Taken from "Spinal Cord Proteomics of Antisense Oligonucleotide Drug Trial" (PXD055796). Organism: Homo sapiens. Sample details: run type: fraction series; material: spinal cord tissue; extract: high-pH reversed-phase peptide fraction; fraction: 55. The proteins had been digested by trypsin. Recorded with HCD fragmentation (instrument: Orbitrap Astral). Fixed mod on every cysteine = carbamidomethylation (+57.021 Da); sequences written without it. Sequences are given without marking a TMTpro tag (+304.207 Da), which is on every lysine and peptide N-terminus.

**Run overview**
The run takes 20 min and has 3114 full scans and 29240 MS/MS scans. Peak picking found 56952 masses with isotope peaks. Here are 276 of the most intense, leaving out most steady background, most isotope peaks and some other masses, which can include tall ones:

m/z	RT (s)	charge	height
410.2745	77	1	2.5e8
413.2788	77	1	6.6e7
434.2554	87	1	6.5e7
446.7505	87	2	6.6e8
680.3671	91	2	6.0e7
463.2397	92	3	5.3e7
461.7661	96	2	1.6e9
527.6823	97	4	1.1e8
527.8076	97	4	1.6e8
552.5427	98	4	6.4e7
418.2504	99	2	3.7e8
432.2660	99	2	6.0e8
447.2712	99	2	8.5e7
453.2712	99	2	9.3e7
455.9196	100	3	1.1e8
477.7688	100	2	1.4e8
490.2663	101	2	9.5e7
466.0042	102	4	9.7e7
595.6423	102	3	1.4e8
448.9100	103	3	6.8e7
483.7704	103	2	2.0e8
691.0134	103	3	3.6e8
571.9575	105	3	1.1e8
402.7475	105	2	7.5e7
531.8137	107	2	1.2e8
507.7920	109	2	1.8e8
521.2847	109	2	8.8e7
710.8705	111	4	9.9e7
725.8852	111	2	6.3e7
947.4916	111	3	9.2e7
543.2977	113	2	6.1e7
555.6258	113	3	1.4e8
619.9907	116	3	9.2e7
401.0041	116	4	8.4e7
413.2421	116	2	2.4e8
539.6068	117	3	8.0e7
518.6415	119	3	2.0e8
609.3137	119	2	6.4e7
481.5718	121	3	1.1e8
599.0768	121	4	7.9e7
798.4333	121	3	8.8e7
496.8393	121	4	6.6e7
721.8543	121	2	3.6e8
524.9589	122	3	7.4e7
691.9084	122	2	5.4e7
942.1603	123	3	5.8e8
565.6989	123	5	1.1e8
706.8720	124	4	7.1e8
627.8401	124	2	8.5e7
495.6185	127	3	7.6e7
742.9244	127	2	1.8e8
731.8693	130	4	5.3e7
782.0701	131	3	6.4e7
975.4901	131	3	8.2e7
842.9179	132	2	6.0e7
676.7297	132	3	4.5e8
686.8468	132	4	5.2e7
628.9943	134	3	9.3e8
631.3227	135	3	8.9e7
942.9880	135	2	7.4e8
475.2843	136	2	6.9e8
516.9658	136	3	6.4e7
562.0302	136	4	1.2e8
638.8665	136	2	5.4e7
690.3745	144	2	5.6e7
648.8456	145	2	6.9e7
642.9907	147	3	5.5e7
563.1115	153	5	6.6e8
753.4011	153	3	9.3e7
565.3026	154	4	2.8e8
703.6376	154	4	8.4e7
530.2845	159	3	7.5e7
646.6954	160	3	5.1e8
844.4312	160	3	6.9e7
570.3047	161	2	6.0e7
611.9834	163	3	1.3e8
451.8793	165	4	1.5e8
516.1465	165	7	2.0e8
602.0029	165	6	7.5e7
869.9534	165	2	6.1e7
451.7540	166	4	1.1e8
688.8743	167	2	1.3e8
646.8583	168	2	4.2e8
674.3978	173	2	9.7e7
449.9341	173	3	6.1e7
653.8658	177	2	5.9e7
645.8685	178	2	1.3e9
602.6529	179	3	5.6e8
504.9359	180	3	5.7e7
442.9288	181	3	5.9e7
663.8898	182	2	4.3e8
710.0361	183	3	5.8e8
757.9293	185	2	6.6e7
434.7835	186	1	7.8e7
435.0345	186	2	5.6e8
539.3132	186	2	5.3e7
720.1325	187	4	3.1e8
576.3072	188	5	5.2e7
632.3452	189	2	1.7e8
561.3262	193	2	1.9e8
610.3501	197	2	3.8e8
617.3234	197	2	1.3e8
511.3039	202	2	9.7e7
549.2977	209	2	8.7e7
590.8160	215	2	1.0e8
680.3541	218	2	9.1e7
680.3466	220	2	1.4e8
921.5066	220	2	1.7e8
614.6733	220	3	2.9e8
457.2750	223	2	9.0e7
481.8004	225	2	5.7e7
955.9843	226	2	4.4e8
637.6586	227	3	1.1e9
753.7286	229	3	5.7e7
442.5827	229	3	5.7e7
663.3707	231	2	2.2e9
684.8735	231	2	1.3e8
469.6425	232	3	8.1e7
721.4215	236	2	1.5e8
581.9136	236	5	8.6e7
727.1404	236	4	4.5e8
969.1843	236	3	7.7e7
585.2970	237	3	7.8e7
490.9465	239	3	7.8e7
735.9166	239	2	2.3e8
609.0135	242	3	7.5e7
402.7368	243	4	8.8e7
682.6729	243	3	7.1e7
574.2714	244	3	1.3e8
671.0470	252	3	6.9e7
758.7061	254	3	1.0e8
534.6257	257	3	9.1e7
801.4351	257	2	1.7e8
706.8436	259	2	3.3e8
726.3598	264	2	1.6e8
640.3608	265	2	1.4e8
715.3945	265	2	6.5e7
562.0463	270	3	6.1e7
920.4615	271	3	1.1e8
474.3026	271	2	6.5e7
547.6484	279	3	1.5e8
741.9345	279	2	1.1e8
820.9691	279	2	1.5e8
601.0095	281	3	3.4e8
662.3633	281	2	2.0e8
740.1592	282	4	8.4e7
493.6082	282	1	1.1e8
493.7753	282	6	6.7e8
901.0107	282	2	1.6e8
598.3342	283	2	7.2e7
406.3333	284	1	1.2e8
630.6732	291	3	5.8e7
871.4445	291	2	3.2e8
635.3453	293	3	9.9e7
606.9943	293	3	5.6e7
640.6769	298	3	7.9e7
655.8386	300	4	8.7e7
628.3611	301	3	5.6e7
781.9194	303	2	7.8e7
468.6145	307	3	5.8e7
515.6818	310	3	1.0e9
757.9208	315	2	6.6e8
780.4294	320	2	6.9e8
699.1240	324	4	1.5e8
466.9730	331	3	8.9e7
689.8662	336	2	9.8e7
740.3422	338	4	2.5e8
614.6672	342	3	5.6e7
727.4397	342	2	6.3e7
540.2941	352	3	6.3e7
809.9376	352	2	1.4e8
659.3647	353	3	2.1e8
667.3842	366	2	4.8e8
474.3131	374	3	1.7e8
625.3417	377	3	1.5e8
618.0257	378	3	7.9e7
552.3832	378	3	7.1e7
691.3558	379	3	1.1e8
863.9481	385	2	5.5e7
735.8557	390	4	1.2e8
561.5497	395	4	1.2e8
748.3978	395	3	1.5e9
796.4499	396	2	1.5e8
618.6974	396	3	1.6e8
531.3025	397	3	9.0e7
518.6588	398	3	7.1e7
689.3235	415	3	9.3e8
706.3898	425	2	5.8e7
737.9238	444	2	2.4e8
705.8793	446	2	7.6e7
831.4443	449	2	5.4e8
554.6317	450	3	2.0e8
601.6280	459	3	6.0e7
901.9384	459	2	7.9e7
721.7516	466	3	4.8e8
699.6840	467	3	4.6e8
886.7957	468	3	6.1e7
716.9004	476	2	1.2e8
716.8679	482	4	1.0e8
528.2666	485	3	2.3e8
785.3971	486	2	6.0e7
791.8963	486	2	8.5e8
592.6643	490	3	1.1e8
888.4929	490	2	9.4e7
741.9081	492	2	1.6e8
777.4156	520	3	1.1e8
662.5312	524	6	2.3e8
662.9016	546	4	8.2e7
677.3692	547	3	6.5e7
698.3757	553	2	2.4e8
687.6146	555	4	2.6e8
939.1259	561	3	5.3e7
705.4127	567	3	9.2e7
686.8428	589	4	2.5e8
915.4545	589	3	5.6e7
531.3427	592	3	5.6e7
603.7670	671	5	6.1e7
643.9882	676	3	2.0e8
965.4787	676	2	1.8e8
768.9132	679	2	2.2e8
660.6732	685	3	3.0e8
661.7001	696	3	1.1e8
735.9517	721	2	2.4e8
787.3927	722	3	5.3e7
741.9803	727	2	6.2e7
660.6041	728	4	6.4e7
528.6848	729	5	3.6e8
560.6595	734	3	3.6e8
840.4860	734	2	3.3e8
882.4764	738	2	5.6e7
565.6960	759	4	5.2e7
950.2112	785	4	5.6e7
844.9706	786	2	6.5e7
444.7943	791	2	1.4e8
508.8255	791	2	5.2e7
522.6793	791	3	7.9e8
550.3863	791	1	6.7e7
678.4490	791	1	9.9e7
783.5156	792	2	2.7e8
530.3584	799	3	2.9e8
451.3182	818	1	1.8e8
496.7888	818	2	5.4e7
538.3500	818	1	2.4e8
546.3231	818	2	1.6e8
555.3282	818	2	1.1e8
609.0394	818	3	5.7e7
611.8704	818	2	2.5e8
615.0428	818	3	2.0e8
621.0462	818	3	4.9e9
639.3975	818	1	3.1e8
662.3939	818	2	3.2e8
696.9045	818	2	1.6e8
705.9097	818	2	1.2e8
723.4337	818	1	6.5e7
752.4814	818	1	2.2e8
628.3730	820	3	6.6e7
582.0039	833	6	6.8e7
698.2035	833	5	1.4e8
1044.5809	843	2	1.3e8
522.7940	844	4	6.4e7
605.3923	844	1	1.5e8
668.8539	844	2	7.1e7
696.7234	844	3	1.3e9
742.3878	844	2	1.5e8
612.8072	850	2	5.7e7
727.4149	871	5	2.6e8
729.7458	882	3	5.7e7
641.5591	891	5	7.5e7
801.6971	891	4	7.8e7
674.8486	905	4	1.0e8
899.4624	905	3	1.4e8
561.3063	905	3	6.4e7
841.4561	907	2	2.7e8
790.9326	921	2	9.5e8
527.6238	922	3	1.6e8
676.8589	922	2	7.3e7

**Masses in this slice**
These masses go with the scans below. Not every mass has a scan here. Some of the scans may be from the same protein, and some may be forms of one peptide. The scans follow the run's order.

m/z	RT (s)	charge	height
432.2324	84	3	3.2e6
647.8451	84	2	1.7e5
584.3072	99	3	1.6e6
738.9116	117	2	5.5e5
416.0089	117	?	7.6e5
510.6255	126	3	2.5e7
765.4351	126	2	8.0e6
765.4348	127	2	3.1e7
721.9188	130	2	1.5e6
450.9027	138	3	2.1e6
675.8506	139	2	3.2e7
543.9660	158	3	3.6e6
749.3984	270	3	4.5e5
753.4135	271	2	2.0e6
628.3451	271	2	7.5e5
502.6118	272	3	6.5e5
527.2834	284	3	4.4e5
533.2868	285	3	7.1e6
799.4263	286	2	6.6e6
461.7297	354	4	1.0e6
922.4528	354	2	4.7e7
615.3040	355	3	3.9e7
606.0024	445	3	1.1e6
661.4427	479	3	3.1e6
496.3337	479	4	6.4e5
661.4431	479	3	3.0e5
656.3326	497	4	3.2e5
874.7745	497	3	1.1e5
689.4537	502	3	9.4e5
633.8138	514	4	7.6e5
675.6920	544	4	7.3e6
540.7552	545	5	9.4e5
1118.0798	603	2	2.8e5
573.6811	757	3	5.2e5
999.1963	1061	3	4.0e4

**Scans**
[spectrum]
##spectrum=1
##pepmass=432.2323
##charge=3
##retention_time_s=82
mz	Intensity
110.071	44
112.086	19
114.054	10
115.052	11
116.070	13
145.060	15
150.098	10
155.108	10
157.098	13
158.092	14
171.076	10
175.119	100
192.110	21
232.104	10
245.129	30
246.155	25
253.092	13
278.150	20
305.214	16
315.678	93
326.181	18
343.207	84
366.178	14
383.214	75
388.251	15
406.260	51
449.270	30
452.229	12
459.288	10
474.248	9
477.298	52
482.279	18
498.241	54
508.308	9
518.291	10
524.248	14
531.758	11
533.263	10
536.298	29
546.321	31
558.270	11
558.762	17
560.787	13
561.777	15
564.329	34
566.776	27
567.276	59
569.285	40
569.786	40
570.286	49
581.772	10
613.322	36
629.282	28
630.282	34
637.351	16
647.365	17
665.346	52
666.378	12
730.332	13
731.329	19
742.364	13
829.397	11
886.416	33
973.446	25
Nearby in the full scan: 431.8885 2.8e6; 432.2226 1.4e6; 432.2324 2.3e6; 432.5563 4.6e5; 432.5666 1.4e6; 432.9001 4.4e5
Assignments: 175.119 (y1 +R), 246.155 (y2 +A), 343.207 (y3 +P), 315.678 (y5++ +MR), 452.229 (y8++ +GSE), 449.270 (b2 +SG), 536.298 (b3 +S), 665.346 (b4 +E), 560.787 (b8++), 158.092 (y1-NH3), 326.181 (y3-NH3), 482.279 (y4-NH3), 613.322 (y5-NH3), 742.364 (y6-NH3), 829.397 (y7-NH3), 886.416 (y8-NH3), 518.291 (b3-H2O), 508.308 (a3), 112.086 (imm(R-NH3)), 305.214 (whole tag)
Matches:
1. SGSEMRPAR | 99%

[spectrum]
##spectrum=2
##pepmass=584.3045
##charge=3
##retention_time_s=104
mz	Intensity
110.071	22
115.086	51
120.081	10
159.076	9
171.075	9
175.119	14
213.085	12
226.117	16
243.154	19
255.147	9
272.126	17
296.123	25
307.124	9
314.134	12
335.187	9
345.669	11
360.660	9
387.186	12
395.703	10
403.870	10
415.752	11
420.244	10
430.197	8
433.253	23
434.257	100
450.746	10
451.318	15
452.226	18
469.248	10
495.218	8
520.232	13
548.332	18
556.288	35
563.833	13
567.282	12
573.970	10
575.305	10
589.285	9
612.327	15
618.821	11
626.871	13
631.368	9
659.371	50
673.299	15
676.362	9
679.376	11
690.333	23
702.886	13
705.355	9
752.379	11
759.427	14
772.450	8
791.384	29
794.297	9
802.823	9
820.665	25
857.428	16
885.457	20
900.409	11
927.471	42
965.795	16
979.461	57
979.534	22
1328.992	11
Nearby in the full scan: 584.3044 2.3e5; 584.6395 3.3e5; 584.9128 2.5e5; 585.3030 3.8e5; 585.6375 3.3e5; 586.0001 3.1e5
Assignments: 175.119 (y1 +R), 452.226 (y3 +YN), 589.285 (y4 +H), 690.333 (y5 +T), 345.669 (y5++), 791.384 (y6 +T), 979.461 (y8 +ST), 434.257 (b1 +E), 659.371 (b3 +PQ), 772.450 (b4 +I), 673.299 (y5-NH3), 387.186 (y6-H2O++), 631.368 (a3), 110.071 (imm(H))
Matches:
1. EPQISTTTHYNR | 99%

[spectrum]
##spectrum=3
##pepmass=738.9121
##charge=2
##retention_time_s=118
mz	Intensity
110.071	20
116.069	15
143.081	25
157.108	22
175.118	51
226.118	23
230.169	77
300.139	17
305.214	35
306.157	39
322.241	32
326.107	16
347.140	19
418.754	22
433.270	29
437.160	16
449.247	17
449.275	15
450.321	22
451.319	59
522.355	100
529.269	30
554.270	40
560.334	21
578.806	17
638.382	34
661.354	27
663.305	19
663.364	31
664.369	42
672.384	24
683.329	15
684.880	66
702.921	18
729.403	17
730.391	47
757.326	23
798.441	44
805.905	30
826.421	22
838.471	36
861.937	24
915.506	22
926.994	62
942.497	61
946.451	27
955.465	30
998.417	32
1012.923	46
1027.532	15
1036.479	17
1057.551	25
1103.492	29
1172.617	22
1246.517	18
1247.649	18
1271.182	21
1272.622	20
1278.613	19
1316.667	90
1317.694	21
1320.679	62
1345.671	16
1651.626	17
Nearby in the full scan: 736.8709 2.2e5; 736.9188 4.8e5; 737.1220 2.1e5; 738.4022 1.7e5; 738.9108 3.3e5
Assignments: 451.319 (y1 +K), 522.355 (y2 +A), 915.506 (y5 +TYE), 433.270 (b1 +Q), 663.364 (b3 +ET), 826.421 (b4 +Y), 955.465 (b5 +E), 449.247 (y5-H2O++), 1027.532 (y6-NH3), 730.391 (prec-NH3++), 305.214 (whole tag)
Matches:
1. QETYEAK | 99%

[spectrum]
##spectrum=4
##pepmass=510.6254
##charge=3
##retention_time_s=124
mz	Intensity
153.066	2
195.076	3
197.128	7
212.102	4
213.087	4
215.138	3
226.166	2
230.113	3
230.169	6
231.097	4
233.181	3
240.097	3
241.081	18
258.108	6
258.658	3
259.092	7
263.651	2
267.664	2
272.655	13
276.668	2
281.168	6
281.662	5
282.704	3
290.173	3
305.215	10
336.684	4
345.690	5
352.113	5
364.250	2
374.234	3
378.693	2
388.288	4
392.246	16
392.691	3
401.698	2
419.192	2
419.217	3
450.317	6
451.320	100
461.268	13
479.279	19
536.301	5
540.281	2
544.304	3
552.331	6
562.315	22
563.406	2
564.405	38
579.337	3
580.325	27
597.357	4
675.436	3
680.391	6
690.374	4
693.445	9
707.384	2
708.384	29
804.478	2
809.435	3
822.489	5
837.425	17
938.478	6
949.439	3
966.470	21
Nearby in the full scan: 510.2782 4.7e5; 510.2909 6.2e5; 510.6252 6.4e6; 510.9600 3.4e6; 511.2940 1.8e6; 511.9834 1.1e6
Assignments: 451.320 (y1 +K), 226.166 (y1++), 564.405 (y2 +I), 282.704 (y2++), 693.445 (y3 +E), 822.489 (y4 +E), 392.246 (b1 +S), 479.279 (b2 +S), 580.325 (b3 +T), 708.384 (b4 +Q), 837.425 (b5 +E), 966.470 (b6 +E), 675.436 (y3-H2O), 804.478 (y4-H2O), 461.268 (b2-H2O), 562.315 (b3-H2O), 690.374 (b4-H2O), 949.439 (b6-NH3), 364.250 (a1), 552.331 (a3), 680.391 (a4), 809.435 (a5), 938.478 (a6), 212.102 (internal TQ-H2O), 230.113 (internal TQ), 231.097 (internal EE-CO), 240.097 (internal QE-H2O), 241.081 (internal EE-H2O), 258.108 (internal QE), 259.092 (internal EE), 305.215 (whole tag)
Matches:
1. SSTQEEIK | 99%

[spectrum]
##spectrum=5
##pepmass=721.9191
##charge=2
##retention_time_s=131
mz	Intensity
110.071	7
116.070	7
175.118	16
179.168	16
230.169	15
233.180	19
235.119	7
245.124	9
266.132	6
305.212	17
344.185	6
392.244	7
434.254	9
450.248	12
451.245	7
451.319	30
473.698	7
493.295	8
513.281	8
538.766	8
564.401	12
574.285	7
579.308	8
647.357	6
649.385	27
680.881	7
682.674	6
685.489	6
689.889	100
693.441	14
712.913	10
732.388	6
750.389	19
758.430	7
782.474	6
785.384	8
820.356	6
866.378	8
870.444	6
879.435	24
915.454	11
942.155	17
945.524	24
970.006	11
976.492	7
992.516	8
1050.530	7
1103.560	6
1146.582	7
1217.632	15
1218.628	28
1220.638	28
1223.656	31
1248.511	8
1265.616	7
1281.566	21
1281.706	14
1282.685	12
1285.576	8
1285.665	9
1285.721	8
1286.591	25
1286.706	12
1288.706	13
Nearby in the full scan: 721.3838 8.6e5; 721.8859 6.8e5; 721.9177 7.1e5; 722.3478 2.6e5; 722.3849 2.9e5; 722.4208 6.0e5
Relative to scan 4, this peptide measures about 87.03 Da lighter. Shared peaks include scan 4's b1, y1, y2 and y3. Shifted by that mass: scan 4's b3 to 493.295 (b2 here), b5 to 750.389 (b4 here), b6 to 879.435 (b5 here).
Assignments: 451.319 (y1 +K), 564.401 (y2 +I), 693.441 (y3 +E), 392.244 (b1 +S), 493.295 (b2 +T), 750.389 (b4 +QE), 879.435 (b5 +E), 992.516 (b6 +I), 732.388 (b4-H2O), 712.913 (prec-H2O++), 305.212 (whole tag)
Matches:
1. STQEEIK | 95%

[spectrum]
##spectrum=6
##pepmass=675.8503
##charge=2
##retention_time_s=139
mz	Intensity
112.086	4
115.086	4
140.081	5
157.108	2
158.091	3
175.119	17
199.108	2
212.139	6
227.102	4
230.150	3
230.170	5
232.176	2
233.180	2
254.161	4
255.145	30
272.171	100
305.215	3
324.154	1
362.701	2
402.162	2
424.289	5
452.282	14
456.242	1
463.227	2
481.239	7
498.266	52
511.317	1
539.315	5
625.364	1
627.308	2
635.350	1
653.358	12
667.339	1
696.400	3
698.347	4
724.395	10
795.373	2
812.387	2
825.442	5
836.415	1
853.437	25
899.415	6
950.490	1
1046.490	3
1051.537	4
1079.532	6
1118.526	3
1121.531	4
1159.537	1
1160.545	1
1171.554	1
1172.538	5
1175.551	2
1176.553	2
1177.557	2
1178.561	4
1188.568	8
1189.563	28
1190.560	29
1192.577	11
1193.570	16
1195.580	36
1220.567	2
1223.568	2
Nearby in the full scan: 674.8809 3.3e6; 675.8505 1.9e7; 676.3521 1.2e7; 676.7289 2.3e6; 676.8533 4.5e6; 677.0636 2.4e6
Assignments: 175.119 (y1 +R), 272.171 (y2 +P), 498.266 (y4 +PE), 627.308 (y5 +E), 698.347 (y6 +A), 812.387 (y7 +N), 899.415 (y8 +S), 452.282 (b1 +F), 539.315 (b2 +S), 653.358 (b3 +N), 724.395 (b4 +A), 853.437 (b5 +E), 950.490 (b6 +P), 1079.532 (b7 +E), 157.108 (y1-H2O), 158.091 (y1-NH3), 254.161 (y2-H2O), 255.145 (y2-NH3), 481.239 (y4-NH3), 635.350 (b3-H2O), 836.415 (b5-NH3), 424.289 (a1), 511.317 (a2), 625.364 (a3), 696.400 (a4), 825.442 (a5), 1051.537 (a7), 667.339 (prec-NH3++), 199.108 (internal EP-CO), 227.102 (internal EP), 324.154 (internal PEP), 402.162 (internal SNAE), 112.086 (imm(R-NH3)), 305.215 (whole tag)
Matches:
1. FSNAEPEPR | 99%

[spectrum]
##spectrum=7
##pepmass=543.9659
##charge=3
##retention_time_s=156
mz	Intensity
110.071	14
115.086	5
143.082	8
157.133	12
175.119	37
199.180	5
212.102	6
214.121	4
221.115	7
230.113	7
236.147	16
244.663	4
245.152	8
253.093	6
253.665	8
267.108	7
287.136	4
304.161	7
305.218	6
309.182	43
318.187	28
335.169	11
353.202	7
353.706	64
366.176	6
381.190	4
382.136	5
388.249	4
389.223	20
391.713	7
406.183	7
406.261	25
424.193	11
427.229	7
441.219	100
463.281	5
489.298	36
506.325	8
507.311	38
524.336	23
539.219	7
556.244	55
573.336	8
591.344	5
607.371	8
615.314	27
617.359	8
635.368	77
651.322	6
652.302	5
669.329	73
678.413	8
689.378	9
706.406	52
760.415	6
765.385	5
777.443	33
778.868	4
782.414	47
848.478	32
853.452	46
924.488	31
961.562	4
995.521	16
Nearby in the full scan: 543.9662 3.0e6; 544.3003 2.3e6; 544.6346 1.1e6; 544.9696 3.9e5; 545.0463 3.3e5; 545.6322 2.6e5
Assignments: 175.119 (y1 +R), 304.161 (y2 +E), 441.219 (y3 +H), 221.115 (y3++), 556.244 (y4 +D), 669.329 (y5 +I), 335.169 (y5++), 782.414 (y6 +I), 391.713 (y6++), 853.452 (y7 +A), 427.229 (y7++), 924.488 (y8 +A), 995.521 (y9 +A), 406.261 (b1 +T), 507.311 (b2 +T), 635.368 (b3 +Q), 706.406 (b4 +A), 777.443 (b5 +A), 848.478 (b6 +A), 961.562 (b7 +I), 287.136 (y2-NH3), 424.193 (y3-NH3), 539.219 (y4-NH3), 651.322 (y5-H2O), 652.302 (y5-NH3), 765.385 (y6-NH3), 489.298 (b2-H2O), 617.359 (b3-H2O), 689.378 (b4-NH3), 760.415 (b5-NH3), 607.371 (a3), 678.413 (a4), 115.086 (internal AA-CO), 143.082 (internal AA), 212.102 (internal TQ-H2O), 214.121 (internal AAA), 230.113 (internal TQ), 253.093 (internal DH), 267.108 (internal HE), 366.176 (internal IDH), 382.136 (internal DHE), 110.071 (imm(H))
Matches:
1. TTQAAAIIDHER | 99%

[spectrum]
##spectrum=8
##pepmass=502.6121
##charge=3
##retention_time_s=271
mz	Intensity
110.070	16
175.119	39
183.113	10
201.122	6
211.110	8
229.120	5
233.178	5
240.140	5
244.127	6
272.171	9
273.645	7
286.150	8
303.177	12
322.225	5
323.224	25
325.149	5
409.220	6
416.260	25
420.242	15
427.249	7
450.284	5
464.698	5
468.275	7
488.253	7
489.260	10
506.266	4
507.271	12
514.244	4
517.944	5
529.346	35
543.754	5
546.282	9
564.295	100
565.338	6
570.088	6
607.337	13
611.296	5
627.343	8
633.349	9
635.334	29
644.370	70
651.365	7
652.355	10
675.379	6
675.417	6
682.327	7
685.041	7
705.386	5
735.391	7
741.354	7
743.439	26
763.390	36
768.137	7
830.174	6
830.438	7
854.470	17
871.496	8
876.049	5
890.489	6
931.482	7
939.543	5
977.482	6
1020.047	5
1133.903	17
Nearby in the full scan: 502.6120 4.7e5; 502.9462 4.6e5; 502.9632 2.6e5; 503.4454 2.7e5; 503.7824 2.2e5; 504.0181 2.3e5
Assignments: 175.119 (y1 +R), 303.177 (y2 +Q), 416.260 (y3 +L), 529.346 (y4 +L), 644.370 (y5 +D), 743.439 (y6 +V), 871.496 (y7 +Q), 420.242 (b1 +D), 507.271 (b2 +S), 564.295 (b3 +G), 635.334 (b4 +A), 763.390 (b5 +Q), 977.482 (b7 +VD), 286.150 (y2-NH3), 627.343 (y5-NH3), 854.470 (y7-NH3), 427.249 (y7-H2O++), 489.260 (b2-H2O), 546.282 (b3-H2O), 607.337 (a4), 735.391 (a5), 201.122 (internal DL-CO), 229.120 (internal DL)
Matches:
1. DSGAQVDLLQR | 99%

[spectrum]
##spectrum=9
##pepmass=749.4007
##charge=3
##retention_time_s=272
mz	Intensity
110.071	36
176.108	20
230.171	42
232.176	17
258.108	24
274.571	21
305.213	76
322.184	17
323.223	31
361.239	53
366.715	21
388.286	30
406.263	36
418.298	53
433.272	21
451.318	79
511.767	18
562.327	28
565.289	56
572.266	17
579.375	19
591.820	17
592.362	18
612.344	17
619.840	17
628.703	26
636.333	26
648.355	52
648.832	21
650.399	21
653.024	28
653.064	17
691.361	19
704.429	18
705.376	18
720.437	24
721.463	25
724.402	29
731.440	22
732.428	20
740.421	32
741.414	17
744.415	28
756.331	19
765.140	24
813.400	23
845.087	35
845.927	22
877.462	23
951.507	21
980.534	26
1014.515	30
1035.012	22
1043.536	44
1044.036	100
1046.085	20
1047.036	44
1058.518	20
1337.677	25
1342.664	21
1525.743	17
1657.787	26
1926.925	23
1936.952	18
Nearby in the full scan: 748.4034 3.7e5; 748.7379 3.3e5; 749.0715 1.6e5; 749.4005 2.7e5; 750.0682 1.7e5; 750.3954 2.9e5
Assignments: 451.318 (y1 +K), 721.463 (y3 +NR), 361.239 (y3++), 619.840 (y8++), 418.298 (b1 +L), 732.428 (b4 +GQE), 1525.743 (b11), 704.429 (y3-NH3), 813.400 (y11-H2O++)
Matches:
1. LGQEFEETTADNRK | 90%

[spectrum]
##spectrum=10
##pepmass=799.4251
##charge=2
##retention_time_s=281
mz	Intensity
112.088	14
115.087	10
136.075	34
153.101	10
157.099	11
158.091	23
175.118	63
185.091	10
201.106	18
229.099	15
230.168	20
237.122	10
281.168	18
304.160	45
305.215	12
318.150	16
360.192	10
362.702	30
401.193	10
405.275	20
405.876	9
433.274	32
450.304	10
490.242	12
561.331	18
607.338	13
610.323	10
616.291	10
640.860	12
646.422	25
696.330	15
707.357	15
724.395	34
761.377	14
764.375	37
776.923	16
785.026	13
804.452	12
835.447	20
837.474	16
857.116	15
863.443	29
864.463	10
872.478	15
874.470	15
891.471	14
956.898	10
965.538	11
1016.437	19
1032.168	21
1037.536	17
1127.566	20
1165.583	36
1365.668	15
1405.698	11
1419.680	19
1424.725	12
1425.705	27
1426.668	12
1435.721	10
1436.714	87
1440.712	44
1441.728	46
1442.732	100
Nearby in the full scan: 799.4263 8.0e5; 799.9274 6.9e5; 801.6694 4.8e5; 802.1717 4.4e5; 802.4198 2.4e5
Assignments: 175.118 (y1 +R), 304.160 (y2 +E), 761.377 (y6), 874.470 (y7 +L), 1037.536 (y8 +Y), 1165.583 (y9 +Q), 433.274 (b1 +Q), 561.331 (b2 +Q), 724.395 (b3 +Y), 837.474 (b4 +L), 965.538 (b5 +Q), 158.091 (y1-NH3), 616.291 (y5-NH3), 707.357 (b3-NH3), 405.275 (a1), 112.088 (imm(R-NH3)), 136.075 (imm(Y)), 305.215 (whole tag)
Matches:
1. QQYLQSIEER | 99%

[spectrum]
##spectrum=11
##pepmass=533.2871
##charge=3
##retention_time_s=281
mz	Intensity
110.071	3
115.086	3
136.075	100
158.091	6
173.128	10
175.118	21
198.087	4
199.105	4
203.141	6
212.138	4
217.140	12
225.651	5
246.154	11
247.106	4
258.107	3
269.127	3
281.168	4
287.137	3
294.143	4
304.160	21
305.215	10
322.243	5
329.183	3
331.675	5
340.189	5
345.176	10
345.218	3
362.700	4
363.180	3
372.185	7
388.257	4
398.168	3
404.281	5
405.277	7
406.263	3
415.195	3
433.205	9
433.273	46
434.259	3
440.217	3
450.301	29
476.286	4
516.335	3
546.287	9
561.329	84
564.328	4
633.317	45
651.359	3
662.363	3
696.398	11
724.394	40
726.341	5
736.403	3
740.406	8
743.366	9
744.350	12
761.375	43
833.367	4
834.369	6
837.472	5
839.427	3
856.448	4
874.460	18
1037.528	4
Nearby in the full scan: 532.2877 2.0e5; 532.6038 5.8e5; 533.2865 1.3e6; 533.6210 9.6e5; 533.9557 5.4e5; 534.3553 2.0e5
The same neutral mass as scan 10, in a different charge state and at about the same time. Recurring here: that scan's b2, b3, b4, y1, y2, y6, y7 and y8.
Assignments: 175.118 (y1 +R), 304.160 (y2 +E), 433.205 (y3 +E), 546.287 (y4 +I), 633.317 (y5 +S), 761.375 (y6 +Q), 874.460 (y7 +L), 1037.528 (y8 +Y), 433.273 (b1 +Q), 561.329 (b2 +Q), 724.394 (b3 +Y), 837.472 (b4 +L), 158.091 (y1-NH3), 287.137 (y2-NH3), 415.195 (y3-H2O), 743.366 (y6-H2O), 744.350 (y6-NH3), 372.185 (y6-H2O++), 856.448 (y7-H2O), 405.277 (a1), 696.398 (a3), 329.183 (internal LQS), 136.075 (imm(Y)), 305.215 (whole tag)
Matches:
1. QQYLQSIEER | 99%

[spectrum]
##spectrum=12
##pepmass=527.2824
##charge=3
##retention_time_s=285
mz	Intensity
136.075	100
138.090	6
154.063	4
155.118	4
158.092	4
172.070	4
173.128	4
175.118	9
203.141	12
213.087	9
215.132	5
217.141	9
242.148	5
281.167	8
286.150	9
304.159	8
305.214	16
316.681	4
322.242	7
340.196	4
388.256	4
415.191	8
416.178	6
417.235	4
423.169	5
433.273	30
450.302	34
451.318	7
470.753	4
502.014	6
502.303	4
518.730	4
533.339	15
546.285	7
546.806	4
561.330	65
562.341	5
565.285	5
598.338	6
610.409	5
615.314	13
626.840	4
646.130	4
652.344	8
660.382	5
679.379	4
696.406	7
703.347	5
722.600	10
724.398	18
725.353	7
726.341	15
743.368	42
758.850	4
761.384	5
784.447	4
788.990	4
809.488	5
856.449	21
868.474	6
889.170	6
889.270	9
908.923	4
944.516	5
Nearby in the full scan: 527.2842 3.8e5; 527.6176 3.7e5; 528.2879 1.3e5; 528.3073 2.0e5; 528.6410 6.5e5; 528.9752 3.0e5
Relative to scan 10, this peptide measures about 18.01 Da lighter. Recurring here: that scan's b1, b2, b3, y1 and y2. Moved by the same mass: that scan's y6 to 743.368, y7 to 856.449.
Assignments: 175.118 (y1 +R), 304.159 (y2 +E), 546.285 (y4 +IE), 615.314 (y5 +S(-18.01)), 743.368 (y6 +Q), 856.449 (y7 +L), 433.273 (b1 +Q), 561.330 (b2 +Q), 724.398 (b3 +Y), 158.092 (y1-NH3), 286.150 (y2-H2O), 415.191 (y3-H2O), 416.178 (y3-NH3), 725.353 (y6-H2O), 726.341 (y6-NH3), 565.285 (y9-H2O++), 533.339 (a2), 696.406 (a3), 242.148 (internal LQ), 136.075 (imm(Y)), 305.214 (whole tag)
Matches:
1. QQYLQS(-18.01)IEER | 85%

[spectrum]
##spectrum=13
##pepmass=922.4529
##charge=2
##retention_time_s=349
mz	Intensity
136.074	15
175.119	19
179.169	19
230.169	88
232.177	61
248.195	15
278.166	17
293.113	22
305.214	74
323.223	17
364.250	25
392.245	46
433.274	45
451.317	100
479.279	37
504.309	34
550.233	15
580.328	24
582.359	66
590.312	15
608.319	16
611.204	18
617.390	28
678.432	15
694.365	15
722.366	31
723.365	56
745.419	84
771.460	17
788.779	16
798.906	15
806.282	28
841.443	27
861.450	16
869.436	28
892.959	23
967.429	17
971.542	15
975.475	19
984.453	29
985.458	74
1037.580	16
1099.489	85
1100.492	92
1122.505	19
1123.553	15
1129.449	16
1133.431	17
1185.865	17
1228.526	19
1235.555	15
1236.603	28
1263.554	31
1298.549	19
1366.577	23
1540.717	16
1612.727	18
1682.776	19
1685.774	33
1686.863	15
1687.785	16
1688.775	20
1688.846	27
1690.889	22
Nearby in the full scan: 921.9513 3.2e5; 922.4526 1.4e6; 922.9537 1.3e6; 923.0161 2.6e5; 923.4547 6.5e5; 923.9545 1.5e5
Assignments: 451.317 (y1 +K), 582.359 (y2 +M), 745.419 (y3 +Y), 975.475 (y5 +DD), 1236.603 (y7 +NF), 392.245 (b1 +S), 479.279 (b2 +S), 608.319 (b3 +E), 722.366 (b4 +N), 869.436 (b5 +F), 984.453 (b6 +D), 1099.489 (b7 +D), 590.312 (b3-H2O), 967.429 (b6-NH3), 364.250 (a1), 580.328 (a3), 694.365 (a4), 136.074 (imm(Y)), 305.214 (whole tag), 1100.492 (b7 iso1)
Matches:
1. SSENFDDYMK | 99%

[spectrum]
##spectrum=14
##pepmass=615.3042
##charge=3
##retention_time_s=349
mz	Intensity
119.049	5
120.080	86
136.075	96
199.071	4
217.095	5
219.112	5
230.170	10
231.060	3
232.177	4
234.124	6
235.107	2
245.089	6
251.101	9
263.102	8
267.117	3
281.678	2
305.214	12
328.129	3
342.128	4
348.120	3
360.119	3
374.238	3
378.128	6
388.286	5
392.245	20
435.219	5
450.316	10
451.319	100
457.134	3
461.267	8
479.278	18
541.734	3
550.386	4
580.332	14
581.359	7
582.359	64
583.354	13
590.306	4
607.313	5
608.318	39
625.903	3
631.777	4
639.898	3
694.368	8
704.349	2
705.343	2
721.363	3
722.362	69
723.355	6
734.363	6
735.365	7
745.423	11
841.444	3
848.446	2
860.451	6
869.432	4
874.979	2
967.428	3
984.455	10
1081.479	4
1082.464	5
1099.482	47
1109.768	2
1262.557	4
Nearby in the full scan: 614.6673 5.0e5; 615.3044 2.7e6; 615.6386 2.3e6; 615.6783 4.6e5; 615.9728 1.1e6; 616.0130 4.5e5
Same neutral mass as scan 13, at another charge and at about the same time. Shared peaks include scan 13's b3, b4, b5, b6, b7, y1, y2 and y3.
Assignments: 451.319 (y1 +K), 582.359 (y2 +M), 745.423 (y3 +Y), 860.451 (y4 +D), 392.245 (b1 +S), 479.278 (b2 +S), 608.318 (b3 +E), 722.362 (b4 +N), 869.432 (b5 +F), 984.455 (b6 +D), 1099.482 (b7 +D), 1262.557 (b8 +Y), 461.267 (b2-H2O), 590.306 (b3-H2O), 704.349 (b4-H2O), 705.343 (b4-NH3), 967.428 (b6-NH3), 1081.479 (b7-H2O), 1082.464 (b7-NH3), 580.332 (a3), 694.368 (a4), 231.060 (internal DD), 235.107 (internal FD-CO), 263.102 (internal FD), 378.128 (internal FDD), 120.080 (imm(F)), 136.075 (imm(Y)), 305.214 (whole tag)
Matches:
1. SSENFDDYMK | 99%

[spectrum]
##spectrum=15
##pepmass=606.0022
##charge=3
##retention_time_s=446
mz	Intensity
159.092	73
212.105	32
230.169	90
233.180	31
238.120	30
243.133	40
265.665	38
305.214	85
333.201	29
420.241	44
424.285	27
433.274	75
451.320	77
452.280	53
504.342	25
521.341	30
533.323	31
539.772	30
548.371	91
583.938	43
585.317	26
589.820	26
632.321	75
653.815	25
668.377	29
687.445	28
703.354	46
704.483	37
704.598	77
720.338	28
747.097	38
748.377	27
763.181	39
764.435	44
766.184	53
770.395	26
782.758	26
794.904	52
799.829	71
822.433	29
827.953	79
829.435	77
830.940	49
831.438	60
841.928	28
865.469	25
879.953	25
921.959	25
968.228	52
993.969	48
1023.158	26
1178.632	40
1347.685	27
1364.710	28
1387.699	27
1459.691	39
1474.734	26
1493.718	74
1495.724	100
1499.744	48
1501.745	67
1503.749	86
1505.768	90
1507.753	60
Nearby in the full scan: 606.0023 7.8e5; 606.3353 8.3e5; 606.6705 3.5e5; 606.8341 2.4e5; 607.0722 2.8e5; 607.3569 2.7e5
Assignments: 451.320 (y1 +K), 548.371 (y2 +P), 704.483 (y3 +R), 1178.632 (y6 +CWQ), 589.820 (y6++), 1364.710 (y7 +W), 452.280 (b1 +F), 687.445 (y3-NH3), 1347.685 (b7-H2O), 424.285 (a1), 770.395 (a3), 159.092 (imm(W)), 305.214 (whole tag)
Matches:
1. FWCWQRPK | 98%

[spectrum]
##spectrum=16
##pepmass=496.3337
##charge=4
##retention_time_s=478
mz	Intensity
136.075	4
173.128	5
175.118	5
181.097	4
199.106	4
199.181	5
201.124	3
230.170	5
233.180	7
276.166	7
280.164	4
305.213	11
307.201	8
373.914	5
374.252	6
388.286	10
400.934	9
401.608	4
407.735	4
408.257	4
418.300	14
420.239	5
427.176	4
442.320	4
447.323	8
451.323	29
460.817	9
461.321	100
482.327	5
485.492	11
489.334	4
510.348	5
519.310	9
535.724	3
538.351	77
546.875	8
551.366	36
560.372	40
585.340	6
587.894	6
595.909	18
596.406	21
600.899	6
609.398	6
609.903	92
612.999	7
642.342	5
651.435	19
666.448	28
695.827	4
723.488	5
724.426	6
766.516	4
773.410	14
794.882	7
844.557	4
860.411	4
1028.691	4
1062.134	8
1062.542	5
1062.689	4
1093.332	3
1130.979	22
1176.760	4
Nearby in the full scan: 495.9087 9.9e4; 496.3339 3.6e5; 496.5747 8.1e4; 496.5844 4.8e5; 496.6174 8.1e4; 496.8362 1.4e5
Assignments: 451.323 (y1 +K), 538.351 (y2 +S), 651.435 (y3 +I), 418.300 (b1 +L), 489.334 (b2 +A), 461.321 (b3++ +K), 560.372 (b5++ +PT), 609.903 (b6++ +V), 666.448 (b7++ +I), 766.516 (b9++ +IS), 374.252 (y4-NH3++), 551.366 (b5-H2O++), 600.899 (b6-H2O++), 173.128 (internal TV-CO), 181.097 (internal PT-H2O), 199.106 (internal PT), 201.124 (internal TV), 305.213 (whole tag)
Matches:
1. LAKPTVIISK | 99%

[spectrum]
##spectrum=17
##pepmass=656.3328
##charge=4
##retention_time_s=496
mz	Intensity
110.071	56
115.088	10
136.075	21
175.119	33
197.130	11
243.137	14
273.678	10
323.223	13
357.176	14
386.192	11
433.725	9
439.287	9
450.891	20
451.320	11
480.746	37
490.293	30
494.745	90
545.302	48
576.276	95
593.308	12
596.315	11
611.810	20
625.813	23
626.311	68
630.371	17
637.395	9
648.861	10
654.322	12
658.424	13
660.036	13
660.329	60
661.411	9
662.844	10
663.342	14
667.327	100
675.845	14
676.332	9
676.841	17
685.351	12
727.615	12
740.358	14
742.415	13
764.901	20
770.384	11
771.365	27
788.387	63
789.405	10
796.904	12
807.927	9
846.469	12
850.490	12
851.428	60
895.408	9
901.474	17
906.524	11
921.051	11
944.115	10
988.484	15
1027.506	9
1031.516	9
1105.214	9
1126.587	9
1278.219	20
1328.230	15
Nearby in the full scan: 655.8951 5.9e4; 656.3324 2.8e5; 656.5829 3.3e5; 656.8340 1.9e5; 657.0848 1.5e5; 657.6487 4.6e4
Assignments: 175.119 (y1 +R), 545.302 (y4 +LQE), 660.329 (y5 +D), 788.387 (y6 +Q), 901.474 (y7 +L), 490.293 (b3 +GAG), 851.428 (b6 +MTE), 988.484 (b7 +H), 494.745 (b7++), 576.276 (b8++ +Y), 625.813 (b9++ +V), 676.332 (b10++ +T), 740.358 (b11++ +Q), 796.904 (b12++ +L), 770.384 (y6-H2O), 771.365 (y6-NH3), 667.327 (b10-H2O++), 357.176 (internal LQD), 110.071 (imm(H)), 136.075 (imm(Y))
Matches:
1. GAGMTEHYVTQLELQDLQER | 99%

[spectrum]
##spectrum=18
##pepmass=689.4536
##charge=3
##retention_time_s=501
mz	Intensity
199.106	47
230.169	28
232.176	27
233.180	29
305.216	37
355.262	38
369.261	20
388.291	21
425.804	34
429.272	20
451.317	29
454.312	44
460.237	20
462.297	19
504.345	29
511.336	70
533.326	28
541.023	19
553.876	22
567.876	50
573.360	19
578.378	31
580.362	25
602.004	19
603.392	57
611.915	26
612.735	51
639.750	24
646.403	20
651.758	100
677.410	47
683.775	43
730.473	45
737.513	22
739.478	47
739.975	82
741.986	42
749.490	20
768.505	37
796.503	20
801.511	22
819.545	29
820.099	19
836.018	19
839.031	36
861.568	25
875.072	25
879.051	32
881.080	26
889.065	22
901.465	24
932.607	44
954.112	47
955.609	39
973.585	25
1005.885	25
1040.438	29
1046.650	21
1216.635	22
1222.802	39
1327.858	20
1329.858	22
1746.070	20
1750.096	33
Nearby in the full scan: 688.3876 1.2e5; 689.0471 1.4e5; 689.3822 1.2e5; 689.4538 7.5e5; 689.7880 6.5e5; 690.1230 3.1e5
Assignments: 429.272 (y4), 861.568 (y5 +K), 932.607 (y6 +A), 580.362 (y8++ +NL), 737.513 (b1 +K), 369.261 (b1++), 425.804 (b2++ +L), 454.312 (b3++ +G), 511.336 (b4++ +N), 567.876 (b5++ +L), 603.392 (b6++ +A), 819.545 (b7++ +K), 683.775 (prec-NH3+++), 730.473 (internal KPTV), 305.216 (whole tag)
Matches:
1. KLGNLAKPTVI | 99%

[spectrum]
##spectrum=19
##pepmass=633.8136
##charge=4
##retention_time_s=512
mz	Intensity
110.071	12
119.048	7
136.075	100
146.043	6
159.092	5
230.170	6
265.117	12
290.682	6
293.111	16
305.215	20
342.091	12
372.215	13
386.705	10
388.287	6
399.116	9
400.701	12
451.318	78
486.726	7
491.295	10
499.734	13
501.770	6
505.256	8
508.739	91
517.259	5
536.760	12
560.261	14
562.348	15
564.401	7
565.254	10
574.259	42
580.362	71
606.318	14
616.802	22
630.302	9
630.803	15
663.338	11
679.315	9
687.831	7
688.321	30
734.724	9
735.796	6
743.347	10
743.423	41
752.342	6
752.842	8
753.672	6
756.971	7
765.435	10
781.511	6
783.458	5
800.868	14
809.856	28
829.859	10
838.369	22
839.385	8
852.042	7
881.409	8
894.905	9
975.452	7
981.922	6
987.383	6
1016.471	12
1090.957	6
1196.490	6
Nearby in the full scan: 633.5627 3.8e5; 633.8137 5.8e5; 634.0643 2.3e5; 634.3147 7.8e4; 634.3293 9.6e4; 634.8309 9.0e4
Assignments: 451.318 (y1 +K), 580.362 (y2 +E), 290.682 (y2++), 743.423 (y3 +Y), 372.215 (y3++), 491.295 (b1 +W), 606.318 (b2 +N(+0.98)), 663.338 (b3 +G), 400.701 (b4++ +H), 1016.471 (b6 +TD), 508.739 (b6++), 574.259 (b7++ +M), 630.803 (b8++ +I), 688.321 (b9++ +D), 752.342 (b10++ +Q), 809.856 (b11++ +D), 838.369 (b12++ +G), 894.905 (b13++ +L), 562.348 (y2-H2O), 499.734 (b6-H2O++), 565.254 (b7-H2O++), 679.315 (b9-H2O++), 829.859 (b12-NH3++), 265.117 (internal YE-CO), 293.111 (internal YE), 110.071 (imm(H)), 136.075 (imm(Y)), 159.092 (imm(W)), 305.215 (whole tag), 752.842 (b10++ iso1)
Matches:
1. WN(+0.98)GHTDMIDQDGLYEK via the M+1 peak | 35%

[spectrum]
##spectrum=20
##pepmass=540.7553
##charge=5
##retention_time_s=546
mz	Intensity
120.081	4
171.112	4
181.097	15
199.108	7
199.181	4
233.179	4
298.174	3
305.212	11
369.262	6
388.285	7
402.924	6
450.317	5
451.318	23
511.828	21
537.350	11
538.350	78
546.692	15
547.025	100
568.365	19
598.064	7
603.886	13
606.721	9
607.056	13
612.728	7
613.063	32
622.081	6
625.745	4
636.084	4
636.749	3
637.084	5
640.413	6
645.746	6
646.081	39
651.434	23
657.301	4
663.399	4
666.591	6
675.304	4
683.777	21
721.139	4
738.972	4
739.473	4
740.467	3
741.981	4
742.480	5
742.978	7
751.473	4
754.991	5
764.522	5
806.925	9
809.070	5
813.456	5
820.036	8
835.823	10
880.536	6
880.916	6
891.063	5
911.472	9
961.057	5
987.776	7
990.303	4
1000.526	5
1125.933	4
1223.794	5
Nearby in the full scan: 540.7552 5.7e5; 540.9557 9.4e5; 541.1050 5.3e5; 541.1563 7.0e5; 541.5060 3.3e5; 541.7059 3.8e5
Relative to scan 16, this peptide measures about 717.43 Da heavier. The peaks in common include scan 16's y1, y2 and y3. Moved by the same mass, divided by the ion's charge: scan 16's b3++ to 820.036 (b7++ here).
Assignments: 451.318 (y1 +K), 538.350 (y2 +S), 651.434 (y3 +I), 764.522 (y4 +I), 369.262 (b1++ +K), 511.828 (b4++ +LGN(+0.98)), 568.365 (b5++ +L), 603.886 (b6++ +A), 820.036 (b7++ +K), 547.025 (b7+++), 613.063 (b9+++ +PT), 646.081 (b10+++ +V), 683.777 (b11+++ +I), 738.972 (y8-NH3++), 537.350 (prec-NH3^5), 171.112 (internal LG), 181.097 (internal PT-H2O), 199.108 (internal PT), 298.174 (internal PTV), 305.212 (whole tag), 739.473 (y8-NH3++ iso1)
Matches:
1. KLGN(+0.98)LAKPTVIISK | 95%

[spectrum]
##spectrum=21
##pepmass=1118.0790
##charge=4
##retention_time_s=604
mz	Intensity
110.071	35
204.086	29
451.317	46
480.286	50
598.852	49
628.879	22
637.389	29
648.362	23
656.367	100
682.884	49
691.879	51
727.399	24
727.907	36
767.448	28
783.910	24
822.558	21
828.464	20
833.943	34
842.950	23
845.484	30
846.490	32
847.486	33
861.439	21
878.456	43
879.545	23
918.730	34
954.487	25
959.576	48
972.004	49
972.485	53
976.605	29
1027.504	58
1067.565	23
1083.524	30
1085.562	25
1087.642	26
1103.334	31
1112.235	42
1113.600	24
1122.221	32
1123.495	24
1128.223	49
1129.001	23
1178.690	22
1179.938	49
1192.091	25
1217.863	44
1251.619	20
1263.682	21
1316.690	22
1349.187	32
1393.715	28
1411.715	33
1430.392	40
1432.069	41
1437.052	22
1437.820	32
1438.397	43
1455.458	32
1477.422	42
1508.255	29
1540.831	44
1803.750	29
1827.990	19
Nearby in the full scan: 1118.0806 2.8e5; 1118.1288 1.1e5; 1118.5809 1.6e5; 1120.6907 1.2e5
Assignments: 451.317 (y1 +K), 637.389 (y3 +GE), 954.487 (y6 +GME), 1067.565 (y7 +L), 1411.715 (y10 +SQE), 1349.187 (y20++), 846.490 (b5), 959.576 (b6 +I), 1087.642 (b7 +Q), 656.367 (b9++ +HS), 691.879 (b10++ +A), 727.399 (b11++ +A), 972.004 (b16++), 1316.690 (b20++), 1393.715 (y10-H2O), 861.439 (y13-NH3++), 828.464 (b5-H2O), 682.884 (b10-H2O++), 833.943 (b13-NH3++), 1027.504 (b18-NH3++), 110.071 (imm(H)), 727.907 (b11++ iso1)
Matches:
1. GEEILIQHSAAETSGDAGEKPDVLSQELGMEGEK via the M+2 peak | 90%

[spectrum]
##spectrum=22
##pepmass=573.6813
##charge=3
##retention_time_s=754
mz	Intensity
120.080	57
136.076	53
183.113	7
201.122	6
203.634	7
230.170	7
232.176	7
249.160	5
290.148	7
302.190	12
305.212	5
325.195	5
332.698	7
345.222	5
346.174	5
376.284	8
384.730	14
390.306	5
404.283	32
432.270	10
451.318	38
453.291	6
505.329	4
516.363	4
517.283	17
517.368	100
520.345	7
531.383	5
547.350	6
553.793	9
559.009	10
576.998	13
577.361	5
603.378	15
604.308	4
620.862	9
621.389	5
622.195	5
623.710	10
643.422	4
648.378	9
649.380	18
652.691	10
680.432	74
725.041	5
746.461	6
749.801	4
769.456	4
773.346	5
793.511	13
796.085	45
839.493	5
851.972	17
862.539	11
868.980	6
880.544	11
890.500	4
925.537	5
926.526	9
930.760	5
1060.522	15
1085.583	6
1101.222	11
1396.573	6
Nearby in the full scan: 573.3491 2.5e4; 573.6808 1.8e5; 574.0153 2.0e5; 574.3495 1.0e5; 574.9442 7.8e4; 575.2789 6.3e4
Assignments: 451.318 (y1 +K), 520.345 (y2 +S(-18.01)), 621.389 (y3 +T), 384.730 (y4++ +F), 839.493 (y5 +A), 926.526 (y6 +S), 404.283 (b1 +V), 517.368 (b2 +L), 680.432 (b3 +Y), 793.511 (b4 +L), 880.544 (b5 +S), 603.378 (y3-H2O), 302.190 (y3-H2O++), 649.380 (y9-H2O++), 862.539 (b5-H2O), 376.284 (a1), 183.113 (internal LS-H2O), 201.122 (internal LS), 120.080 (imm(F)), 136.076 (imm(Y)), 305.212 (whole tag)
Matches:
1. VLYLSAFTS(-18.01)K | 70%
2. VLYLSAFT(-18.01)SK | 20%
Positional isomers that this scan does not fully resolve.

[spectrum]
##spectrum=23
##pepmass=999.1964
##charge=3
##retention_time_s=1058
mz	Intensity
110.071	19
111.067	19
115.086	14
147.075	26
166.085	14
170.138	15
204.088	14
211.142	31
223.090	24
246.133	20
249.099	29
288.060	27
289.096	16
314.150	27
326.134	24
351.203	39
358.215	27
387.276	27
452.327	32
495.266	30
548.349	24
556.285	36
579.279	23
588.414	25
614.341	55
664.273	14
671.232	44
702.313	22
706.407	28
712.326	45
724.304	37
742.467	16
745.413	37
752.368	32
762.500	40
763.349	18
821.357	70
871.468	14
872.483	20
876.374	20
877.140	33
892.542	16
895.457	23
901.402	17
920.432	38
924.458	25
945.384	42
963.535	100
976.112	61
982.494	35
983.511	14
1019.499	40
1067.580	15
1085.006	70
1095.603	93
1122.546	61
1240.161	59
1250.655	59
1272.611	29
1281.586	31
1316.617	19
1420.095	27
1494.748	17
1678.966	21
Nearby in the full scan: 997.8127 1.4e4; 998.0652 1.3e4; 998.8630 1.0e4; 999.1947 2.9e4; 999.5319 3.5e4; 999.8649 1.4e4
Assignments: 724.304 (y5), 821.357 (y6 +P), 920.432 (y7 +V), 1122.546 (y9 +TT), 1316.617 (y11 +PP), 982.494 (b5), 1095.603 (b6 +L), 1678.966 (b11)
Matches:
1. FELCQLLPLFLPPTTVPPECYR via the M+1 peak | 45%

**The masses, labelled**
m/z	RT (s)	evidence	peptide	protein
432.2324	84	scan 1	SGSEMRPAR	SORBS1 (or a close relative)
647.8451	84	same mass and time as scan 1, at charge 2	SGSEMRPAR	SORBS1 (or a close relative)
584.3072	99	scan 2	EPQISTTTHYNR	PTPRZ1
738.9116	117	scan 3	QETYEAK	SEPTIN8 (or a close relative)
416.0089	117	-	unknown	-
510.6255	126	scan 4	SSTQEEIK	CFL2
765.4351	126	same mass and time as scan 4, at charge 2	SSTQEEIK	CFL2
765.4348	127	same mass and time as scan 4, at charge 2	SSTQEEIK	CFL2
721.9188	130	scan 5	STQEEIK	CFL2
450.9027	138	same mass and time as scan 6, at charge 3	FSNAEPEPR	SEPTIN8
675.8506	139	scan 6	FSNAEPEPR	SEPTIN8
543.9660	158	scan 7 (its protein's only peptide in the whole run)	TTQAAAIIDHER	CDC42BPA (rests on one peptide)
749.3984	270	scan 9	LGQEFEETTADNRK	PMP2
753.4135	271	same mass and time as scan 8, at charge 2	DSGAQVDLLQR	SYNE1
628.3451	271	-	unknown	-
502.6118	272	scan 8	DSGAQVDLLQR	SYNE1
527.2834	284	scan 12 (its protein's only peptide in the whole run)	QQYLQS(-18.01)IEER	SDHB (rests on one peptide)
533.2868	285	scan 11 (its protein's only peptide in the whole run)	QQYLQSIEER	SDHB (rests on one peptide)
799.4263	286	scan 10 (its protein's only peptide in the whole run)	QQYLQSIEER	SDHB (rests on one peptide)
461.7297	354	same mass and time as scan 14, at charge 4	SSENFDDYMK	PMP2 (or a close relative)
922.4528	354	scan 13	SSENFDDYMK	PMP2 (or a close relative)
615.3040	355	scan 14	SSENFDDYMK	PMP2 (or a close relative)
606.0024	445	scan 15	FWCWQRPK	GSDME
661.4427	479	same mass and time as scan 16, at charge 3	LAKPTVIISK	PMP2
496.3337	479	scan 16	LAKPTVIISK	PMP2
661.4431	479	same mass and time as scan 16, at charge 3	LAKPTVIISK	PMP2
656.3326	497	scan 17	GAGMTEHYVTQLELQDLQER	SYNE1
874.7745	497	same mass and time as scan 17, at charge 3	GAGMTEHYVTQLELQDLQER	SYNE1
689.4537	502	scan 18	KLGNLAKPTVI	PMP2
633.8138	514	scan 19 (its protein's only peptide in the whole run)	WN(+0.98)GHTDMIDQDGLYEK via the M+1 peak (only a guess)	PCYOX1, if the peptide is right (rests on one peptide)
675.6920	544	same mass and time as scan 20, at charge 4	KLGN(+0.98)LAKPTVIISK	PMP2
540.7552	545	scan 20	KLGN(+0.98)LAKPTVIISK	PMP2
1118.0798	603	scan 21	GEEILIQHSAAETSGDAGEKPDVLSQELGMEGEK via the M+2 peak	SYNE1
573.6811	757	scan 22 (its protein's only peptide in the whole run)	VLYLSAFTS(-18.01)K (site uncertain)	THY1 (rests on one peptide)
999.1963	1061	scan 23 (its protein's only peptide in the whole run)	FELCQLLPLFLPPTTVPPECYR via the M+1 peak (only a guess)	NCDN, if the peptide is right (rests on one peptide)

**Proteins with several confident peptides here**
- Scans 3 and 6: 2 peptides of Septin-8 (SEPTIN8, Q92599). These scans cover residues 9-17 and 323-329 of its 483 residues. 1 of the peptides could also come from a close relative.
- Scans 4 and 5: 2 peptides of Cofilin-2 (CFL2, Q9Y281). These scans cover residues 23-30 of its 166 residues.
- Scans 8, 17 and 21: 3 peptides of Nesprin-1 (SYNE1, Q8NF91). These scans cover residues 3453-3472, 5088-5098 and 6255-6288 of its 8797 residues.
- Scans 9, 13, 14, 16, 18 and 20: 5 peptides of Myelin P2 protein (PMP2, P02689). These scans cover residues 13-22, 32-45 and 67-80 of its 132 residues. 1 of the peptides could also come from a close relative.